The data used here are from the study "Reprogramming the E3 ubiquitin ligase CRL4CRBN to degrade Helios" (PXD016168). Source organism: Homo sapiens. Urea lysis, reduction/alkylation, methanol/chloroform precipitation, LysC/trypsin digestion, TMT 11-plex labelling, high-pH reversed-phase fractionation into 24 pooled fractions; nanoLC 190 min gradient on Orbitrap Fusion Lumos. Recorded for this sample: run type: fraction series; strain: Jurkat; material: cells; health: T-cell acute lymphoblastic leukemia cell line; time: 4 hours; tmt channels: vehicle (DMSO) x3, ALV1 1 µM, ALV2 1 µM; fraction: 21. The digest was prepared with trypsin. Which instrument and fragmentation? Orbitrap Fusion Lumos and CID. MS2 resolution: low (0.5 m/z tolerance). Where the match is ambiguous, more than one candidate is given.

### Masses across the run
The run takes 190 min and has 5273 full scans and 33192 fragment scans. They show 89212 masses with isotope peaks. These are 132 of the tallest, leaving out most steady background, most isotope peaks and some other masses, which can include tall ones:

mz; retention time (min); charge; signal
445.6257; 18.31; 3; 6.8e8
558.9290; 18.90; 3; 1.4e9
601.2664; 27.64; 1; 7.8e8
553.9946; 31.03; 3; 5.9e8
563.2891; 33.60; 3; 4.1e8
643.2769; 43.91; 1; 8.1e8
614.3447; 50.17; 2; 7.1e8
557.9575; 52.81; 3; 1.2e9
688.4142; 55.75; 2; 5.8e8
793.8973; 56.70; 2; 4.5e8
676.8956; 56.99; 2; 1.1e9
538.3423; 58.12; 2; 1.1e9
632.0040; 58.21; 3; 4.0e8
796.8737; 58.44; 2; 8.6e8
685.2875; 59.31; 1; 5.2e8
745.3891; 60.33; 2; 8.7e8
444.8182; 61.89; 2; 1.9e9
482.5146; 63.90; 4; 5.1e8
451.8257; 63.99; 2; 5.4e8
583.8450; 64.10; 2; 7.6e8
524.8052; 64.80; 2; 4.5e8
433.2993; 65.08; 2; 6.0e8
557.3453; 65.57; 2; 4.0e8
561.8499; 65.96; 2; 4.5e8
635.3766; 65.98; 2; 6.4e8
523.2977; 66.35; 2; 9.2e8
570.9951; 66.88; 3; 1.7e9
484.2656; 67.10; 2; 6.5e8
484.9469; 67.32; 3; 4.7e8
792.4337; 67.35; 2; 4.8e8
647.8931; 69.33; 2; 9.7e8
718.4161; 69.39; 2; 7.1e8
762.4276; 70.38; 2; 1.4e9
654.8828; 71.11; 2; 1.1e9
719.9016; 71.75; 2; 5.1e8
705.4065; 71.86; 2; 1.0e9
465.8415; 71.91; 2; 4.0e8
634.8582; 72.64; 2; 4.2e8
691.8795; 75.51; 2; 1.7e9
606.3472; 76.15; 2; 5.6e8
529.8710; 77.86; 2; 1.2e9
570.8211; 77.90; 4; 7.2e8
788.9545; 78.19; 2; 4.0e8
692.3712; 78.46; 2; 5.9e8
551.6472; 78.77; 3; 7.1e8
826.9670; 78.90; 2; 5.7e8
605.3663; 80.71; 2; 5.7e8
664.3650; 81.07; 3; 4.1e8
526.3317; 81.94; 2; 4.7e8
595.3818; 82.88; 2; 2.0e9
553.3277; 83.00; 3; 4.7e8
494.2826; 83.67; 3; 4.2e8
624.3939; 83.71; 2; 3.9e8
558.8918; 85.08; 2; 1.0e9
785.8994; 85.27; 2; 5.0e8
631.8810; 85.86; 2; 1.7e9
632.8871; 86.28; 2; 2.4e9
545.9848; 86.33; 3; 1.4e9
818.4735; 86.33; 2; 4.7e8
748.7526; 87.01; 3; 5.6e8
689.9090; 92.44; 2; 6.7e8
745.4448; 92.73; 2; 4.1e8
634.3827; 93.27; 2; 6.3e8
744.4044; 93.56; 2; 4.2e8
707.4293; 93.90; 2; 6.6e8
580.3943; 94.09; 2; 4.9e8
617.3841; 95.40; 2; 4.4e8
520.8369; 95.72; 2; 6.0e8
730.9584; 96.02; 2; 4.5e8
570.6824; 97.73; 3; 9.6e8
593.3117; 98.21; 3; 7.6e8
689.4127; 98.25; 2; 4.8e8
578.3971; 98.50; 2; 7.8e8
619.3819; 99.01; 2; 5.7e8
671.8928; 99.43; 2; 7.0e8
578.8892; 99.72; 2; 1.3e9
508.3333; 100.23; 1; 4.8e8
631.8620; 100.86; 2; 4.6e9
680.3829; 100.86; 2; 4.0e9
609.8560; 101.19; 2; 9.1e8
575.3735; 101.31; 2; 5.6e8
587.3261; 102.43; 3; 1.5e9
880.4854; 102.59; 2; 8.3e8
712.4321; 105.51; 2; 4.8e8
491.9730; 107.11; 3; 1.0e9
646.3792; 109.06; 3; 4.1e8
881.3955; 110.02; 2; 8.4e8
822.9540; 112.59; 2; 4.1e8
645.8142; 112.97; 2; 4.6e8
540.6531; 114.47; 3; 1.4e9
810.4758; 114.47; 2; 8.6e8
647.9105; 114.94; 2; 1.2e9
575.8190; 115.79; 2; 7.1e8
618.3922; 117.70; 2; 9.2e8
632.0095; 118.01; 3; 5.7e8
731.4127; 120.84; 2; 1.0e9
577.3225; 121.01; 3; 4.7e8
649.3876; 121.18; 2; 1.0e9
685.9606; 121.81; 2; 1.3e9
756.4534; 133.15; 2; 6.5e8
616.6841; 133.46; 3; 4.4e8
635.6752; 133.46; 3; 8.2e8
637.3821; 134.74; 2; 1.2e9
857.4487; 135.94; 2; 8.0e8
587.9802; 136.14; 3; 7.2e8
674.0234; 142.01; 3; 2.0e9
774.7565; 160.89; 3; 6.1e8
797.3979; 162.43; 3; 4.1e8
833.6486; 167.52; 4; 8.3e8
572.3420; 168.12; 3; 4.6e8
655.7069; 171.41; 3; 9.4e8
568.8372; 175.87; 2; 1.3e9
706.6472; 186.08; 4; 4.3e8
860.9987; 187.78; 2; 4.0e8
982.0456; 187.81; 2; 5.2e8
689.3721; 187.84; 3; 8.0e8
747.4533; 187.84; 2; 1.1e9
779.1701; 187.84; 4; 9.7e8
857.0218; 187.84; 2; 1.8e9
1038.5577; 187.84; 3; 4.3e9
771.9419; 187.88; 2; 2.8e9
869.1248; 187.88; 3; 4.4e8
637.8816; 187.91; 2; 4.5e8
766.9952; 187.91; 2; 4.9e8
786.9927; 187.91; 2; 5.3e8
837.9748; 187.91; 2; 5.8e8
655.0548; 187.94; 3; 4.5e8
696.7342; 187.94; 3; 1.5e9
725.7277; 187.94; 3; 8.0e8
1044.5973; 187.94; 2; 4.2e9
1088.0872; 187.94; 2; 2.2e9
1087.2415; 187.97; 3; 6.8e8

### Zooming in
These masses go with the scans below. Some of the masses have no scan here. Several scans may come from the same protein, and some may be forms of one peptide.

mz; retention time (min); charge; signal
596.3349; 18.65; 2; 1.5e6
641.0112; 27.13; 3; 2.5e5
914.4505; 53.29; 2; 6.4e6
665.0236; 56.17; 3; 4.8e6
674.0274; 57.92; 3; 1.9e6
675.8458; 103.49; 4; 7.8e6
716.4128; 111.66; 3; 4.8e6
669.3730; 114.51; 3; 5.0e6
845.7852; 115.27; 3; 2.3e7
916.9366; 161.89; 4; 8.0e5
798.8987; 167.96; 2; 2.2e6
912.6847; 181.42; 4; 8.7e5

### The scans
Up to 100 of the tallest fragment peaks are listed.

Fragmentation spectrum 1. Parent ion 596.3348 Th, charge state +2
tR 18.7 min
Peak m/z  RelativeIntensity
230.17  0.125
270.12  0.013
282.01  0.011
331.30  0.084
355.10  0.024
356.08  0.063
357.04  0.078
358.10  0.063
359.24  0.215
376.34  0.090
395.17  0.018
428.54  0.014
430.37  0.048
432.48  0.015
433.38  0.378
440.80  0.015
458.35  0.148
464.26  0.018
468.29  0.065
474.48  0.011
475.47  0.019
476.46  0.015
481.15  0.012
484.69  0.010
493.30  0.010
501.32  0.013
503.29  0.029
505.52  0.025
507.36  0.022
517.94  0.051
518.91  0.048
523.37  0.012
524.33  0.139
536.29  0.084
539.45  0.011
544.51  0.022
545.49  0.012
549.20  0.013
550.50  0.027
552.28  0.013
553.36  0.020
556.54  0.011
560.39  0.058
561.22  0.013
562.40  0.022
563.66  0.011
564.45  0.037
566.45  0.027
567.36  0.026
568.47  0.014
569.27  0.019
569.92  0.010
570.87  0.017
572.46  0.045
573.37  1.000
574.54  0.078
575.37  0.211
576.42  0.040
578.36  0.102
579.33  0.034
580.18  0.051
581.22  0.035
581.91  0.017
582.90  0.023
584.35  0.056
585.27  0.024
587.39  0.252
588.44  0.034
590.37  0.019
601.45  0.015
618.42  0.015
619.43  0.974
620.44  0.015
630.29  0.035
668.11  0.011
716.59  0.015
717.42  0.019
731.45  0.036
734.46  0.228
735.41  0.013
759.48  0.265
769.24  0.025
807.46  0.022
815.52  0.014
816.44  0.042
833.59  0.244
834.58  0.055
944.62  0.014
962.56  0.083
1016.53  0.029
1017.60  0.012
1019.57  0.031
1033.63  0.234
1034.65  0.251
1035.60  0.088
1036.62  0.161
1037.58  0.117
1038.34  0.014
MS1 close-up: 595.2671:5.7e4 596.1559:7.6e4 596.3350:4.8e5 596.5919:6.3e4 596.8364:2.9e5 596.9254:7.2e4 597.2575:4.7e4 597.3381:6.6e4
Best hit: [+229.1629]-EVDGEGK[+229.1629]
Est. probability: 0.99
Other candidates: none
Explained peaks:
376.34,y1
433.38,y2
562.40,y3
619.43,y4
734.46,y5
833.59,y6
359.24,b1
458.35,b2
573.37,b3
630.29,b4
759.48,b5
816.44,b6
331.30,a1
430.37,a2
731.45,a5
587.39,parent-H2O^2
574.54,b3 iso1
620.44,y4 iso1
735.41,y5 iso1
834.58,y6 iso1

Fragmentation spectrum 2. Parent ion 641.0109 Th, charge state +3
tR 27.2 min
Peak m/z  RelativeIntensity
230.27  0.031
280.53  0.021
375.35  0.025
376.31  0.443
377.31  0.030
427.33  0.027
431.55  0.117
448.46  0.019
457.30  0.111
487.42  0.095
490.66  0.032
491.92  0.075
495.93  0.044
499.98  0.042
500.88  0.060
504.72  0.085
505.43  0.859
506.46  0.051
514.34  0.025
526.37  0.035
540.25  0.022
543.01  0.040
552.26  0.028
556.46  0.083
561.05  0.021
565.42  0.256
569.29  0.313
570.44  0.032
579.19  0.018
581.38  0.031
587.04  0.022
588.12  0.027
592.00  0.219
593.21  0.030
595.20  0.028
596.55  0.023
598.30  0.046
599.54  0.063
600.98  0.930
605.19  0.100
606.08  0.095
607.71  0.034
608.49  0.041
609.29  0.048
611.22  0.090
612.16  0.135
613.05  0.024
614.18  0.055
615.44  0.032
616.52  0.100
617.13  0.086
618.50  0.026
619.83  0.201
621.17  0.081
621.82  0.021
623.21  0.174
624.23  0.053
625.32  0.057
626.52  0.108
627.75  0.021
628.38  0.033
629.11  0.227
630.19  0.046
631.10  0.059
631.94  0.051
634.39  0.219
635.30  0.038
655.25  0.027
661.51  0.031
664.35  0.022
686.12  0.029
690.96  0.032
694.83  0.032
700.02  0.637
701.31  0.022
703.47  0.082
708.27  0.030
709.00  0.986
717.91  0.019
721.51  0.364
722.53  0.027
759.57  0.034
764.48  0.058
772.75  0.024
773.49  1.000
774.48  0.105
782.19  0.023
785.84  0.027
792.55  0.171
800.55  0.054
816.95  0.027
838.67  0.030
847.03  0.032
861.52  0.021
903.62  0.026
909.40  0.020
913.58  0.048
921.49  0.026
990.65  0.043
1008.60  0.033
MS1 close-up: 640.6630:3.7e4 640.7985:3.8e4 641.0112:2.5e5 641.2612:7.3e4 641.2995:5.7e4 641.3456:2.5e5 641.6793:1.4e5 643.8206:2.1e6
Best hit: K[+229.1629]EPSEISEASEEK[+229.1629]
Est. probability: 0.85
Other candidates: [+229.1629]-KEPSEISEASEEK[+229.1629] (0.15)
The doubt is over which residue is modified.
Explained peaks, taking the likeliest candidate:
376.31,y1
505.43,y2
634.39,y3
721.51,y4
792.55,y5
921.49,y6
1008.60,y7
504.72,y7^2
487.42,b2
800.55,b5
913.58,b6
457.30,b6^2
500.88,b7^2
565.42,b8^2
600.98,b9^2
709.00,b11^2
773.49,b12^2
616.52,y3-H2O
703.47,y4-H2O
617.13,y9-H2O^2
592.00,b9-H2O^2
700.02,b11-H2O^2
556.46,a3 or b8-H2O^2
377.31,y1 iso1
506.46,y2 iso1
635.30,y3 iso1
722.53,y4 iso1

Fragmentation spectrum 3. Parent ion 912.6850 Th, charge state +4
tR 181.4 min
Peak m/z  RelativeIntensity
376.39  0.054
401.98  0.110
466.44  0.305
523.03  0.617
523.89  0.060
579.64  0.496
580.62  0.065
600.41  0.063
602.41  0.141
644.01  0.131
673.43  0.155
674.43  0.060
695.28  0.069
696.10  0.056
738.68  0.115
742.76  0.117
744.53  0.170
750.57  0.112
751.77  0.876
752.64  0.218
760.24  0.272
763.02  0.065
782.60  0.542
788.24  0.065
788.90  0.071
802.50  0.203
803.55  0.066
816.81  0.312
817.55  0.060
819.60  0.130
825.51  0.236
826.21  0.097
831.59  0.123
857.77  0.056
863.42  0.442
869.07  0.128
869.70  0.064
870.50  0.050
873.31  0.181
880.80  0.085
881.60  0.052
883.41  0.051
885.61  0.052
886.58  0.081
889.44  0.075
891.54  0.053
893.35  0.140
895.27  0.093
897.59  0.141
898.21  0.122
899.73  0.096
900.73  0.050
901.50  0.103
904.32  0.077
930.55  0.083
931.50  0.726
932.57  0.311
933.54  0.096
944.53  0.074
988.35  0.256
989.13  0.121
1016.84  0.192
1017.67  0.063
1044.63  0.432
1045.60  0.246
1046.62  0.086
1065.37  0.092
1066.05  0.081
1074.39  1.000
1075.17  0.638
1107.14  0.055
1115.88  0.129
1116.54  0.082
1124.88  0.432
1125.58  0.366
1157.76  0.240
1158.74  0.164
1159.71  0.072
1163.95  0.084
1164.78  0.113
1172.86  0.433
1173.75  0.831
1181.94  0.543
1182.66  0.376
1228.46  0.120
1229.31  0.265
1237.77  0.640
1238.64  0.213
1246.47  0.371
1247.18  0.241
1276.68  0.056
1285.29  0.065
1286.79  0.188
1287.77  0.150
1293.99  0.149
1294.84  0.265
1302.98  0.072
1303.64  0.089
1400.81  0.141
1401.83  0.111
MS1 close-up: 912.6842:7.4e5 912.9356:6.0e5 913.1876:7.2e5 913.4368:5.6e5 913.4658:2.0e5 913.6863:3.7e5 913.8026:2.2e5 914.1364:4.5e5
Best hit: [+229.1629]-TAAEAEEILENTN[+0.9840]GDDLIEDDEMEGISHK[+229.1629]
Est. probability: 0.35
Other candidates: something else (0.65)
Explained peaks:
376.39,y1
600.41,y3
930.55,y14^2
988.35,y15^2
1074.39,y17^2
1124.88,y18^2
1181.94,y19^2
788.24,y19^3
1246.47,y20^2
869.07,y21^3
602.41,b4
673.43,b5
802.50,b6
931.50,b7
1044.63,b8
1157.76,b9
1286.79,b10
1400.81,b11
895.27,b15^2
674.43,b5 iso1
803.55,b6 iso1
932.57,b7 iso1
1045.60,b8 iso1
1158.74,b9 iso1
1287.77,b10 iso1
1401.83,b11 iso1

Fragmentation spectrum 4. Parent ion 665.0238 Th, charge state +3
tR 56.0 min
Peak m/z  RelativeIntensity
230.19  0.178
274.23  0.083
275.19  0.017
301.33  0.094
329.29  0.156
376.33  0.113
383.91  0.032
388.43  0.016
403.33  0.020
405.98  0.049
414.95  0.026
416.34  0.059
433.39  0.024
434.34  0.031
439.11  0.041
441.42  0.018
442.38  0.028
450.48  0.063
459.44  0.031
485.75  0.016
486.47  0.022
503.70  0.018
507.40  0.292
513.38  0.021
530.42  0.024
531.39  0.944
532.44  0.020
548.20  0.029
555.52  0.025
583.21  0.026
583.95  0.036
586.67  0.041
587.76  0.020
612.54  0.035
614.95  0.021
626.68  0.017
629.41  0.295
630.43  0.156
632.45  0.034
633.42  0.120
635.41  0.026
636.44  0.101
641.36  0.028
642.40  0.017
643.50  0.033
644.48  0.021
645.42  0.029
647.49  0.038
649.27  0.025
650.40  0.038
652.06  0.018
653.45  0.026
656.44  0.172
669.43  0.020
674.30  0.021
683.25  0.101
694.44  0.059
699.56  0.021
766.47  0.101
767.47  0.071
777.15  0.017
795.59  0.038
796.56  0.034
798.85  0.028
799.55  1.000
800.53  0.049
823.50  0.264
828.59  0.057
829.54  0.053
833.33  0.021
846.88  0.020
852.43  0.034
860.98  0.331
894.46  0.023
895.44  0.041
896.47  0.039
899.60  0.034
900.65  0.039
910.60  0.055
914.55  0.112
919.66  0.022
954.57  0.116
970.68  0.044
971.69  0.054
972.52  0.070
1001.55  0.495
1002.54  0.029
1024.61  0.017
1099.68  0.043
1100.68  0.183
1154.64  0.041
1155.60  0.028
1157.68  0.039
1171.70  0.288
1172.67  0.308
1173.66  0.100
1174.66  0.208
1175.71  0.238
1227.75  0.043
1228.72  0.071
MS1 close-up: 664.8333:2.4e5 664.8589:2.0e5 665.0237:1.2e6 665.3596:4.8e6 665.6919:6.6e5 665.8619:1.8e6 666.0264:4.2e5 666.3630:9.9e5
Best hit: [+229.1629]-VILGSEAAQ[+0.9840]QHPEEVR
Est. probability: 0.75
Other candidates: [+229.1629]-VILGSEAAQQ[+0.9840]HPEEVR (0.20)
The doubt is over which residue is modified.
Explained peaks, taking the likeliest candidate:
274.23,y2
403.33,y3
629.41,y5
766.47,y6
894.46,y7
329.29,b1
442.38,b2
555.52,b3
612.54,b4
699.56,b5
828.59,b6
899.60,b7
970.68,b8
1099.68,b9
1227.75,b10
683.25,b11^2
301.33,a1
630.43,y5 iso1

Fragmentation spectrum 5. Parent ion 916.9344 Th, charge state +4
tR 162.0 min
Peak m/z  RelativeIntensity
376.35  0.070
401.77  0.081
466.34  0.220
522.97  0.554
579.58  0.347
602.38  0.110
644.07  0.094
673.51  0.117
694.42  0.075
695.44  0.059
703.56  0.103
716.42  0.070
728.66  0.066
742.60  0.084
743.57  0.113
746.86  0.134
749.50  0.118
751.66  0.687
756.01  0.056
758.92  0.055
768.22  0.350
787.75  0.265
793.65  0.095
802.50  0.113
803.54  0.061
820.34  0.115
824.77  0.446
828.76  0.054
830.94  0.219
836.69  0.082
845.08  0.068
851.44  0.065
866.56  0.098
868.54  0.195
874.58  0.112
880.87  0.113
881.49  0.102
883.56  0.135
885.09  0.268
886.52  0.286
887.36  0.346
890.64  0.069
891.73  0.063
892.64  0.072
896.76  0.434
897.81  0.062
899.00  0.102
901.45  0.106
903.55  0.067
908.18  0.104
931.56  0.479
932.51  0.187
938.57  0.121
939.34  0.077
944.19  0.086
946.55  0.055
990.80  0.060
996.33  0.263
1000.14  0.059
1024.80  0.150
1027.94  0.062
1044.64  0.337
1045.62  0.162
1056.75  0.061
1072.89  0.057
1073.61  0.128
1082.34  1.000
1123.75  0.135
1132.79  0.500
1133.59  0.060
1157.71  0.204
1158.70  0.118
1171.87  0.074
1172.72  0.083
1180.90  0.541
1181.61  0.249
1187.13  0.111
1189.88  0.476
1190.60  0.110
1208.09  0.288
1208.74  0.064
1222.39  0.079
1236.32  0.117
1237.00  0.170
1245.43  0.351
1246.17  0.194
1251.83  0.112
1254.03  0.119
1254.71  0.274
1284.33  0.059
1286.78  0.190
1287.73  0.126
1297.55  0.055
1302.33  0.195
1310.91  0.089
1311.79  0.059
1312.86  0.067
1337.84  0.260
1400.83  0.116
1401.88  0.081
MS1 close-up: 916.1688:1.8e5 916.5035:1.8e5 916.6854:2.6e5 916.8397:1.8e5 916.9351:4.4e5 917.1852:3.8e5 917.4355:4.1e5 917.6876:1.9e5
Best hit: [+229.1629]-TAAEAEEILENTN[+0.9840]GDDLIEDDEM[+15.9949]EGISHK[+229.1629] with an M+1 precursor
Est. probability: 0.85
Other candidates: [+229.1629]-TAAEAEEILEN[+0.9840]TNGDDLIEDDEM[+15.9949]EGISHK[+229.1629] with an M+1 precursor (0.05)
Explained peaks, taking the likeliest candidate:
376.35,y1
703.56,y10^2
768.22,y11^2
824.77,y12^2
938.57,y14^2
996.33,y15^2
1024.80,y16^2
1082.34,y17^2
1132.79,y18^2
1189.88,y19^2
793.65,y19^3
1254.03,y20^2
1310.91,y21^2
602.38,b4
673.51,b5
802.50,b6
931.56,b7
1044.64,b8
522.97,b8^2
1157.71,b9
579.58,b9^2
1286.78,b10
1400.83,b11
751.66,b12^2
1245.43,b21^2
1000.14,b17-H2O^2
1056.75,b18-H2O^2
1236.32,b21-H2O^2
903.55,a7
803.54,b6 iso1
932.51,b7 iso1
1045.62,b8 iso1
1158.70,b9 iso1
1287.73,b10 iso1
1401.88,b11 iso1

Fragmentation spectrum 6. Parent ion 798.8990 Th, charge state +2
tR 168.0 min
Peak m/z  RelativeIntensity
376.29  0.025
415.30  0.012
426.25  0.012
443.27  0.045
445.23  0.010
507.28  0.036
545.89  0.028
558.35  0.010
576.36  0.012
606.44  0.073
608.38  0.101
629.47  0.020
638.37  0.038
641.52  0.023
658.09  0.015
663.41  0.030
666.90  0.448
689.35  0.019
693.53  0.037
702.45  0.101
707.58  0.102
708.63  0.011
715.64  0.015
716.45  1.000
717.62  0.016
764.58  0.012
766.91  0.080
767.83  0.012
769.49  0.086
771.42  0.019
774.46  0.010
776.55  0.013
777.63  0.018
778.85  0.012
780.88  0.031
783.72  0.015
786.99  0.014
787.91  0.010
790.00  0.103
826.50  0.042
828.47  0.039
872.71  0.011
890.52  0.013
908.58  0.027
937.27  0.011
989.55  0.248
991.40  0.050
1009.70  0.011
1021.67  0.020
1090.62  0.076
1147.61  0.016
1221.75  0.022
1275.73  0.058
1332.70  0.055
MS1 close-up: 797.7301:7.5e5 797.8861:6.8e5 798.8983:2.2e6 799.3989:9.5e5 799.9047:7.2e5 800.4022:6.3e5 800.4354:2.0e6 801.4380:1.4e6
Best hit: [+229.1629]-YNVYGYTGQGVF
Est. probability: 0.99
Other candidates: none
Explained peaks:
608.38,y6
828.47,y8
991.40,y9
606.44,b3
769.49,b4
826.50,b5
989.55,b6
1147.61,b8
1275.73,b9
1332.70,b10
790.00,parent-H2O^2

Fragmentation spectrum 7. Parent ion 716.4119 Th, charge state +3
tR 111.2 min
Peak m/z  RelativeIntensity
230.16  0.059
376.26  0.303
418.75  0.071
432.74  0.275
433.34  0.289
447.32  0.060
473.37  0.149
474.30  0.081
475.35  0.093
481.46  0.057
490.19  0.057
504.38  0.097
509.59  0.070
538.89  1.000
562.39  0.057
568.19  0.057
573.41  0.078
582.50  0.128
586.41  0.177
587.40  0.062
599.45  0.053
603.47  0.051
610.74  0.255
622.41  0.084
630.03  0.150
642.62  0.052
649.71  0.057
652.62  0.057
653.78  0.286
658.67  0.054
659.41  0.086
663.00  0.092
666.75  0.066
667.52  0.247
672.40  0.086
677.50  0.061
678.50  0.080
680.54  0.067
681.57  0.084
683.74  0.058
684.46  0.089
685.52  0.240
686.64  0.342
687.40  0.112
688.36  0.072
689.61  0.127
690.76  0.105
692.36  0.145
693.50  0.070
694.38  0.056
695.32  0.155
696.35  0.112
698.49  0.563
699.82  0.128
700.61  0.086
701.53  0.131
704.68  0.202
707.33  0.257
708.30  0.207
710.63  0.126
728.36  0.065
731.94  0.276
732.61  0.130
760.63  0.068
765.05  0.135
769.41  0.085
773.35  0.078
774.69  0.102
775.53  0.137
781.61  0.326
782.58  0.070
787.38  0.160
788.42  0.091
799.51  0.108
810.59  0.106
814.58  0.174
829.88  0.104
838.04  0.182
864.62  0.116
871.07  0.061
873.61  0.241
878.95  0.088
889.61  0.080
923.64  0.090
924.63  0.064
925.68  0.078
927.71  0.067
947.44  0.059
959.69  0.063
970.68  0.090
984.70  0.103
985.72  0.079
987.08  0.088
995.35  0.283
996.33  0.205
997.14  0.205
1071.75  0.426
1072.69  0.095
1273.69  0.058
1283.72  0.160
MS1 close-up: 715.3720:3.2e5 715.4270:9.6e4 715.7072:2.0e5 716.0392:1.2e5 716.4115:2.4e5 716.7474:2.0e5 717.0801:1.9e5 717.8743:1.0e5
Best hit: [+229.1629]-K[+229.1629]YNPDSGLEVLAVQR
Est. probability: 0.99
Other candidates: none
Explained peaks:
473.37,y4
586.41,y5
685.52,y6
814.58,y7
927.71,y8
984.70,y9
1071.75,y10
1283.72,y12
642.62,y12^2
864.62,b3
481.46,b4^2
538.89,b5^2
582.50,b6^2
731.94,b9^2
781.61,b10^2
838.04,b11^2
873.61,b12^2
987.08,b14^2
667.52,b8^2 or y6-H2O
710.63,parent-H2O^3
985.72,y9 iso1
1072.69,y10 iso1

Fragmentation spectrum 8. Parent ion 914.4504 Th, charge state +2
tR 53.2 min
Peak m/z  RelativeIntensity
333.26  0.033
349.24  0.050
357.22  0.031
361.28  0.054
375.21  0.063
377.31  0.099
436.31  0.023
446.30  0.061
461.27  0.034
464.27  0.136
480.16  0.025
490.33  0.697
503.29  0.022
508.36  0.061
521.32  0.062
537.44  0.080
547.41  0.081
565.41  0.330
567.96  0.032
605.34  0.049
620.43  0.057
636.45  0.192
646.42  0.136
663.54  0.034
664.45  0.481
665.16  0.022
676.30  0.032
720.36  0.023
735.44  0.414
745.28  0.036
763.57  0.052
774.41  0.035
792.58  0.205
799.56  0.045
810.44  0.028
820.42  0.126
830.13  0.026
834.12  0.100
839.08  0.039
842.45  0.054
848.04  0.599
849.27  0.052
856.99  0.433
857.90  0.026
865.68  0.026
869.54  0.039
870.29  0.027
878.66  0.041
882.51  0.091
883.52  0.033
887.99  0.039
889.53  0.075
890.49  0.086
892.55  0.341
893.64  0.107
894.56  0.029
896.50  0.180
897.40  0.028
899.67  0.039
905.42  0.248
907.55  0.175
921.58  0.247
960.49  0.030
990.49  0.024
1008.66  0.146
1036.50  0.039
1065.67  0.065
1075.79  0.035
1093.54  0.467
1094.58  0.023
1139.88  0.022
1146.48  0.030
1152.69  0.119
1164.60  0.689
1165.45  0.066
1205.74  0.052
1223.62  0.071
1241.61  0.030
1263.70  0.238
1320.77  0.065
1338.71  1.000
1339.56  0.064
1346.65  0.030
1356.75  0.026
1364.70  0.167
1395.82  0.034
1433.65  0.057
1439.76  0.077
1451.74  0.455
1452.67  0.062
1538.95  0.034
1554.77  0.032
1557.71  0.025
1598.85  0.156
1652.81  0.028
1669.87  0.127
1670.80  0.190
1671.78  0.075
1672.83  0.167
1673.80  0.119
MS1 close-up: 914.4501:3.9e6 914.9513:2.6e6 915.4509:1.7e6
Best hit: [+229.1629]-FLEGNMSGMTNLER
Est. probability: 0.50
Other candidates: [+229.1629]-FLEGNSMGMTNLER (0.25); something else (0.25)
These differ by one swap of neighbours.
Explained peaks, taking the likeliest candidate:
763.57,y6
820.42,y7
907.55,y8
1152.69,y10
605.34,y11^2
1338.71,y12
1451.74,y13
377.31,b1
490.33,b2
921.58,b6
1008.66,b7
1065.67,b8
889.53,y8-H2O
890.49,y8-NH3
990.49,b7-H2O
905.42,parent-H2O^2
1339.56,y12 iso1
1452.67,y13 iso1

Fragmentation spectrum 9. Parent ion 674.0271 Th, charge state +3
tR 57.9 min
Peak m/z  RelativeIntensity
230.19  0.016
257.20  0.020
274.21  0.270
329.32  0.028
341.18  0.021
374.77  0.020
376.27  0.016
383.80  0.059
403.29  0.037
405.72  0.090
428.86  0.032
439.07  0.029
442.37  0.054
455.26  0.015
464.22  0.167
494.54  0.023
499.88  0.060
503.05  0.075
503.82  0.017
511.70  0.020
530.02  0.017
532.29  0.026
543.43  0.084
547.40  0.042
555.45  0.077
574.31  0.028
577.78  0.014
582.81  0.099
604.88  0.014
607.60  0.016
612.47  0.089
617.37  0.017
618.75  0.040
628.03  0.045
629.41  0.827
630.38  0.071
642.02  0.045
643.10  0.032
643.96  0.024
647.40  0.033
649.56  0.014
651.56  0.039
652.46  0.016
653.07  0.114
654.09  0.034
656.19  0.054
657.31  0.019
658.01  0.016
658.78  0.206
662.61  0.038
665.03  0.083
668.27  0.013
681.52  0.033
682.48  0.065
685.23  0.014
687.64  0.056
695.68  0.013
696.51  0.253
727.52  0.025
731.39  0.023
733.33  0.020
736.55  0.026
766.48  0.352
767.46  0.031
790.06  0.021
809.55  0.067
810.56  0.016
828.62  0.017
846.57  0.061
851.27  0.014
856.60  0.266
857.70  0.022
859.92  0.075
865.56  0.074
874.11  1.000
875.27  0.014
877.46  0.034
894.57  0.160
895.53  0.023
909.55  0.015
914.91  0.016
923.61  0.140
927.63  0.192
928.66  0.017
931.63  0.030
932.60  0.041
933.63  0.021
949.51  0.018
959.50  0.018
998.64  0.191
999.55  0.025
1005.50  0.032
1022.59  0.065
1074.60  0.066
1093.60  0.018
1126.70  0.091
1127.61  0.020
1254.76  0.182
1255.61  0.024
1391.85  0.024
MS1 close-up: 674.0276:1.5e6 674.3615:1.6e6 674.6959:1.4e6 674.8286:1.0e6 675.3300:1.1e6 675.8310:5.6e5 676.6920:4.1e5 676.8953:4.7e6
Best hit: [+229.1629]-VILGS[+27.9949]EAAQQHPEEVR
Est. probability: 0.90
Other candidates: none
Explained peaks:
274.21,y2
403.29,y3
532.29,y4
629.41,y5
766.48,y6
383.80,y6^2
894.57,y7
1022.59,y8
1093.60,y9
547.40,y9^2
582.81,y10^2
647.40,y11^2
790.06,y14^2
846.57,y15^2
329.32,b1
442.37,b2
555.45,b3
612.47,b4
727.52,b5
856.60,b6
927.63,b7
998.64,b8
499.88,b8^2
1126.70,b9
1254.76,b10
628.03,b10^2
1391.85,b11
696.51,b11^2
809.55,b13^2
874.11,b14^2
923.61,b15^2
257.20,y2-NH3
877.46,y7-NH3
1005.50,y8-NH3
630.38,y5 iso1
767.46,y6 iso1
857.70,b6 iso1
895.53,y7 iso1
928.66,b7 iso1
999.55,b8 iso1
1127.61,b9 iso1
1255.61,b10 iso1

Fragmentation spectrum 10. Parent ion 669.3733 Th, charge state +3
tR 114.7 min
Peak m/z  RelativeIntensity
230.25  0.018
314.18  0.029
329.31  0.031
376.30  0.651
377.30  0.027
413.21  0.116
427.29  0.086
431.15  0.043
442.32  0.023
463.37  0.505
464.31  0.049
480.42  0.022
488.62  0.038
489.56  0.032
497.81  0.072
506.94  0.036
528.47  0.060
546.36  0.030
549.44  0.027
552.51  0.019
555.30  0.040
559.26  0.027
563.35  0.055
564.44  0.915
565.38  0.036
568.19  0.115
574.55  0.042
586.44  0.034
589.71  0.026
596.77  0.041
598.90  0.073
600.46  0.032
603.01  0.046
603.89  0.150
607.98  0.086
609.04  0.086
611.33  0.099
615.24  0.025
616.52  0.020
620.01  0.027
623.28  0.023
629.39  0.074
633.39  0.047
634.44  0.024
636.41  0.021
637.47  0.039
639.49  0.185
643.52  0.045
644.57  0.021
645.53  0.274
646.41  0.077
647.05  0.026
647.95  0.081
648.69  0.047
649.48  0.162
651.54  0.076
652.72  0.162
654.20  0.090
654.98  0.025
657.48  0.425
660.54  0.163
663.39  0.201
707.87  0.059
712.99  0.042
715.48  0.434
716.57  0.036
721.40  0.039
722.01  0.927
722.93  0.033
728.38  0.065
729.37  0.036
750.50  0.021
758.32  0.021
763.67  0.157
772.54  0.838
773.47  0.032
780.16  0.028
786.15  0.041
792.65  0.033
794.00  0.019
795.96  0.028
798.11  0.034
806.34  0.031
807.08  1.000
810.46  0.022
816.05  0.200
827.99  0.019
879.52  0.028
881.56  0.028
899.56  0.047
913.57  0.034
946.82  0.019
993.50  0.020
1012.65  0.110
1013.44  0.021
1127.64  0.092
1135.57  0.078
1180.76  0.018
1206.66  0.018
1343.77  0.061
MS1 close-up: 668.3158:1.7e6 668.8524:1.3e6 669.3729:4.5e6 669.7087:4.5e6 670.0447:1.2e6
Best hit: [+229.1629]-VLGSEPSLDSEVTSK[+229.1629]
Est. probability: 0.99
Other candidates: none
Explained peaks:
376.30,y1
463.37,y2
564.44,y3
792.65,y5
879.52,y6
329.31,b1
442.32,b2
586.44,b4
715.48,b5
899.56,b7
1012.65,b8
506.94,b8^2
1127.64,b9
607.98,b10^2
1343.77,b11
722.01,b12^2
772.54,b13^2
816.05,b14^2
546.36,y3-H2O
645.53,y4-H2O
881.56,b7-H2O
763.67,b13-H2O^2
807.08,b14-H2O^2
377.30,y1 iso1
464.31,y2 iso1
565.38,y3 iso1
716.57,b5 iso1

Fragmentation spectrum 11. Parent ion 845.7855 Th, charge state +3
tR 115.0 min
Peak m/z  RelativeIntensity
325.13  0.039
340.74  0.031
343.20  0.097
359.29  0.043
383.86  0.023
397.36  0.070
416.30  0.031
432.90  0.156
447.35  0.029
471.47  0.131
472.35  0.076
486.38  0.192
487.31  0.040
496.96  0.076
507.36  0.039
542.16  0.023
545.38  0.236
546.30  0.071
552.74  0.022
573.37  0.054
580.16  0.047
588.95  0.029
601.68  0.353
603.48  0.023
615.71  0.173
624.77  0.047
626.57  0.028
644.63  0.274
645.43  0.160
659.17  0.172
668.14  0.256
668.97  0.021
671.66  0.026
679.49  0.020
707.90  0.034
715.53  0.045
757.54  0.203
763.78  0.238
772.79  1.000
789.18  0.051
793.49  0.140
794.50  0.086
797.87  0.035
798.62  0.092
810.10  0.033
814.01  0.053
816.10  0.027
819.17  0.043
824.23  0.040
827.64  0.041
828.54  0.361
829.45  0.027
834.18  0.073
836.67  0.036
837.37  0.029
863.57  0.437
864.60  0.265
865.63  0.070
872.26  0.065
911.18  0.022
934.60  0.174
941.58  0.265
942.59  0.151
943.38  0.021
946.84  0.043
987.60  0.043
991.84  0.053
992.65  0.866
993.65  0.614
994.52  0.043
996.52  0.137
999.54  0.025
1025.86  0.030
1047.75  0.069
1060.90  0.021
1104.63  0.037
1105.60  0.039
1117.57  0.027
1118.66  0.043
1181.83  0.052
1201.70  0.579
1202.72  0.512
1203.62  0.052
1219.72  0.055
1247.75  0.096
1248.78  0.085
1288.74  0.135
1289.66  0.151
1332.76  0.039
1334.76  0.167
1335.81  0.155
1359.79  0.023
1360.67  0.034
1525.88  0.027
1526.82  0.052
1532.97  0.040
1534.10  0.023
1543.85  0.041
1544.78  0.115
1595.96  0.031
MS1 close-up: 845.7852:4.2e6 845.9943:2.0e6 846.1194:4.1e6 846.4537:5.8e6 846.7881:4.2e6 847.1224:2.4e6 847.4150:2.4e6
Best hit: [+229.1629]-QQPPLAQPSASPYPEAVELQR
Est. probability: 0.99
Other candidates: none
Explained peaks:
416.30,y3
545.38,y4
715.53,y6
941.58,y8
471.47,y8^2
1104.63,y9
1201.70,y10
601.68,y10^2
1288.74,y11
1359.79,y12
1543.85,y14
772.79,y14^2
486.38,b2
793.49,b5
432.90,b6^2
992.65,b7
1247.75,b10
1334.76,b11
668.14,b11^2
911.18,b15^2
996.52,b17^2
1525.88,y14-H2O
1526.82,y14-NH3
615.71,b10-H2O^2
659.17,b11-H2O^2
644.63,y5 or y11^2
487.31,b2 iso1
546.30,y4 iso1
794.50,b5 iso1
942.59,y8 iso1
993.65,b7 iso1
1202.72,y10 iso1
1248.78,b10 iso1
1335.81,b11 iso1

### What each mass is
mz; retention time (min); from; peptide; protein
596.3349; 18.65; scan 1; [+229.1629]-EVDGEGK[+229.1629]; DPP3
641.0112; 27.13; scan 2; K[+229.1629]EPSEISEASEEK[+229.1629] (site uncertain); SETD1A
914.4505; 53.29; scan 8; [+229.1629]-FLEGNMSGMTNLER (uncertain); -
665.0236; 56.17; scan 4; [+229.1629]-VILGSEAAQ[+0.9840]QHPEEVR (site uncertain); DPP3
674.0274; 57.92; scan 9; [+229.1629]-VILGS[+27.9949]EAAQQHPEEVR; DPP3
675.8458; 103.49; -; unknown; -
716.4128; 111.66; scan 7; [+229.1629]-K[+229.1629]YNPDSGLEVLAVQR; DHX33
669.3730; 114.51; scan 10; [+229.1629]-VLGSEPSLDSEVTSK[+229.1629]; DPP3
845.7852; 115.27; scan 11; [+229.1629]-QQPPLAQPSASPYPEAVELQR; DHX33
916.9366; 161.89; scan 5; [+229.1629]-TAAEAEEILENTN[+0.9840]GDDLIEDDEM[+15.9949]EGISHK[+229.1629] with an M+1 precursor; HEATR3
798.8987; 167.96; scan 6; [+229.1629]-YNVYGYTGQGVF; PRP4K
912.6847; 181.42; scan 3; [+229.1629]-TAAEAEEILENTN[+0.9840]GDDLIEDDEMEGISHK[+229.1629] (only a guess); HEATR3, if the peptide is right

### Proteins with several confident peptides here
- Scans 1, 4, 9 and 10: 3 peptides of Dipeptidyl peptidase 3 (DPP3, Q9NY33). These scans cover residues 126-141, 203-209 and 219-233 of its 737 residues.
- Scans 7 and 11: 2 peptides of ATP-dependent RNA helicase DHX33 (DHX33, Q9H6R0). These scans cover residues 51-71 and 379-393 of its 707 residues.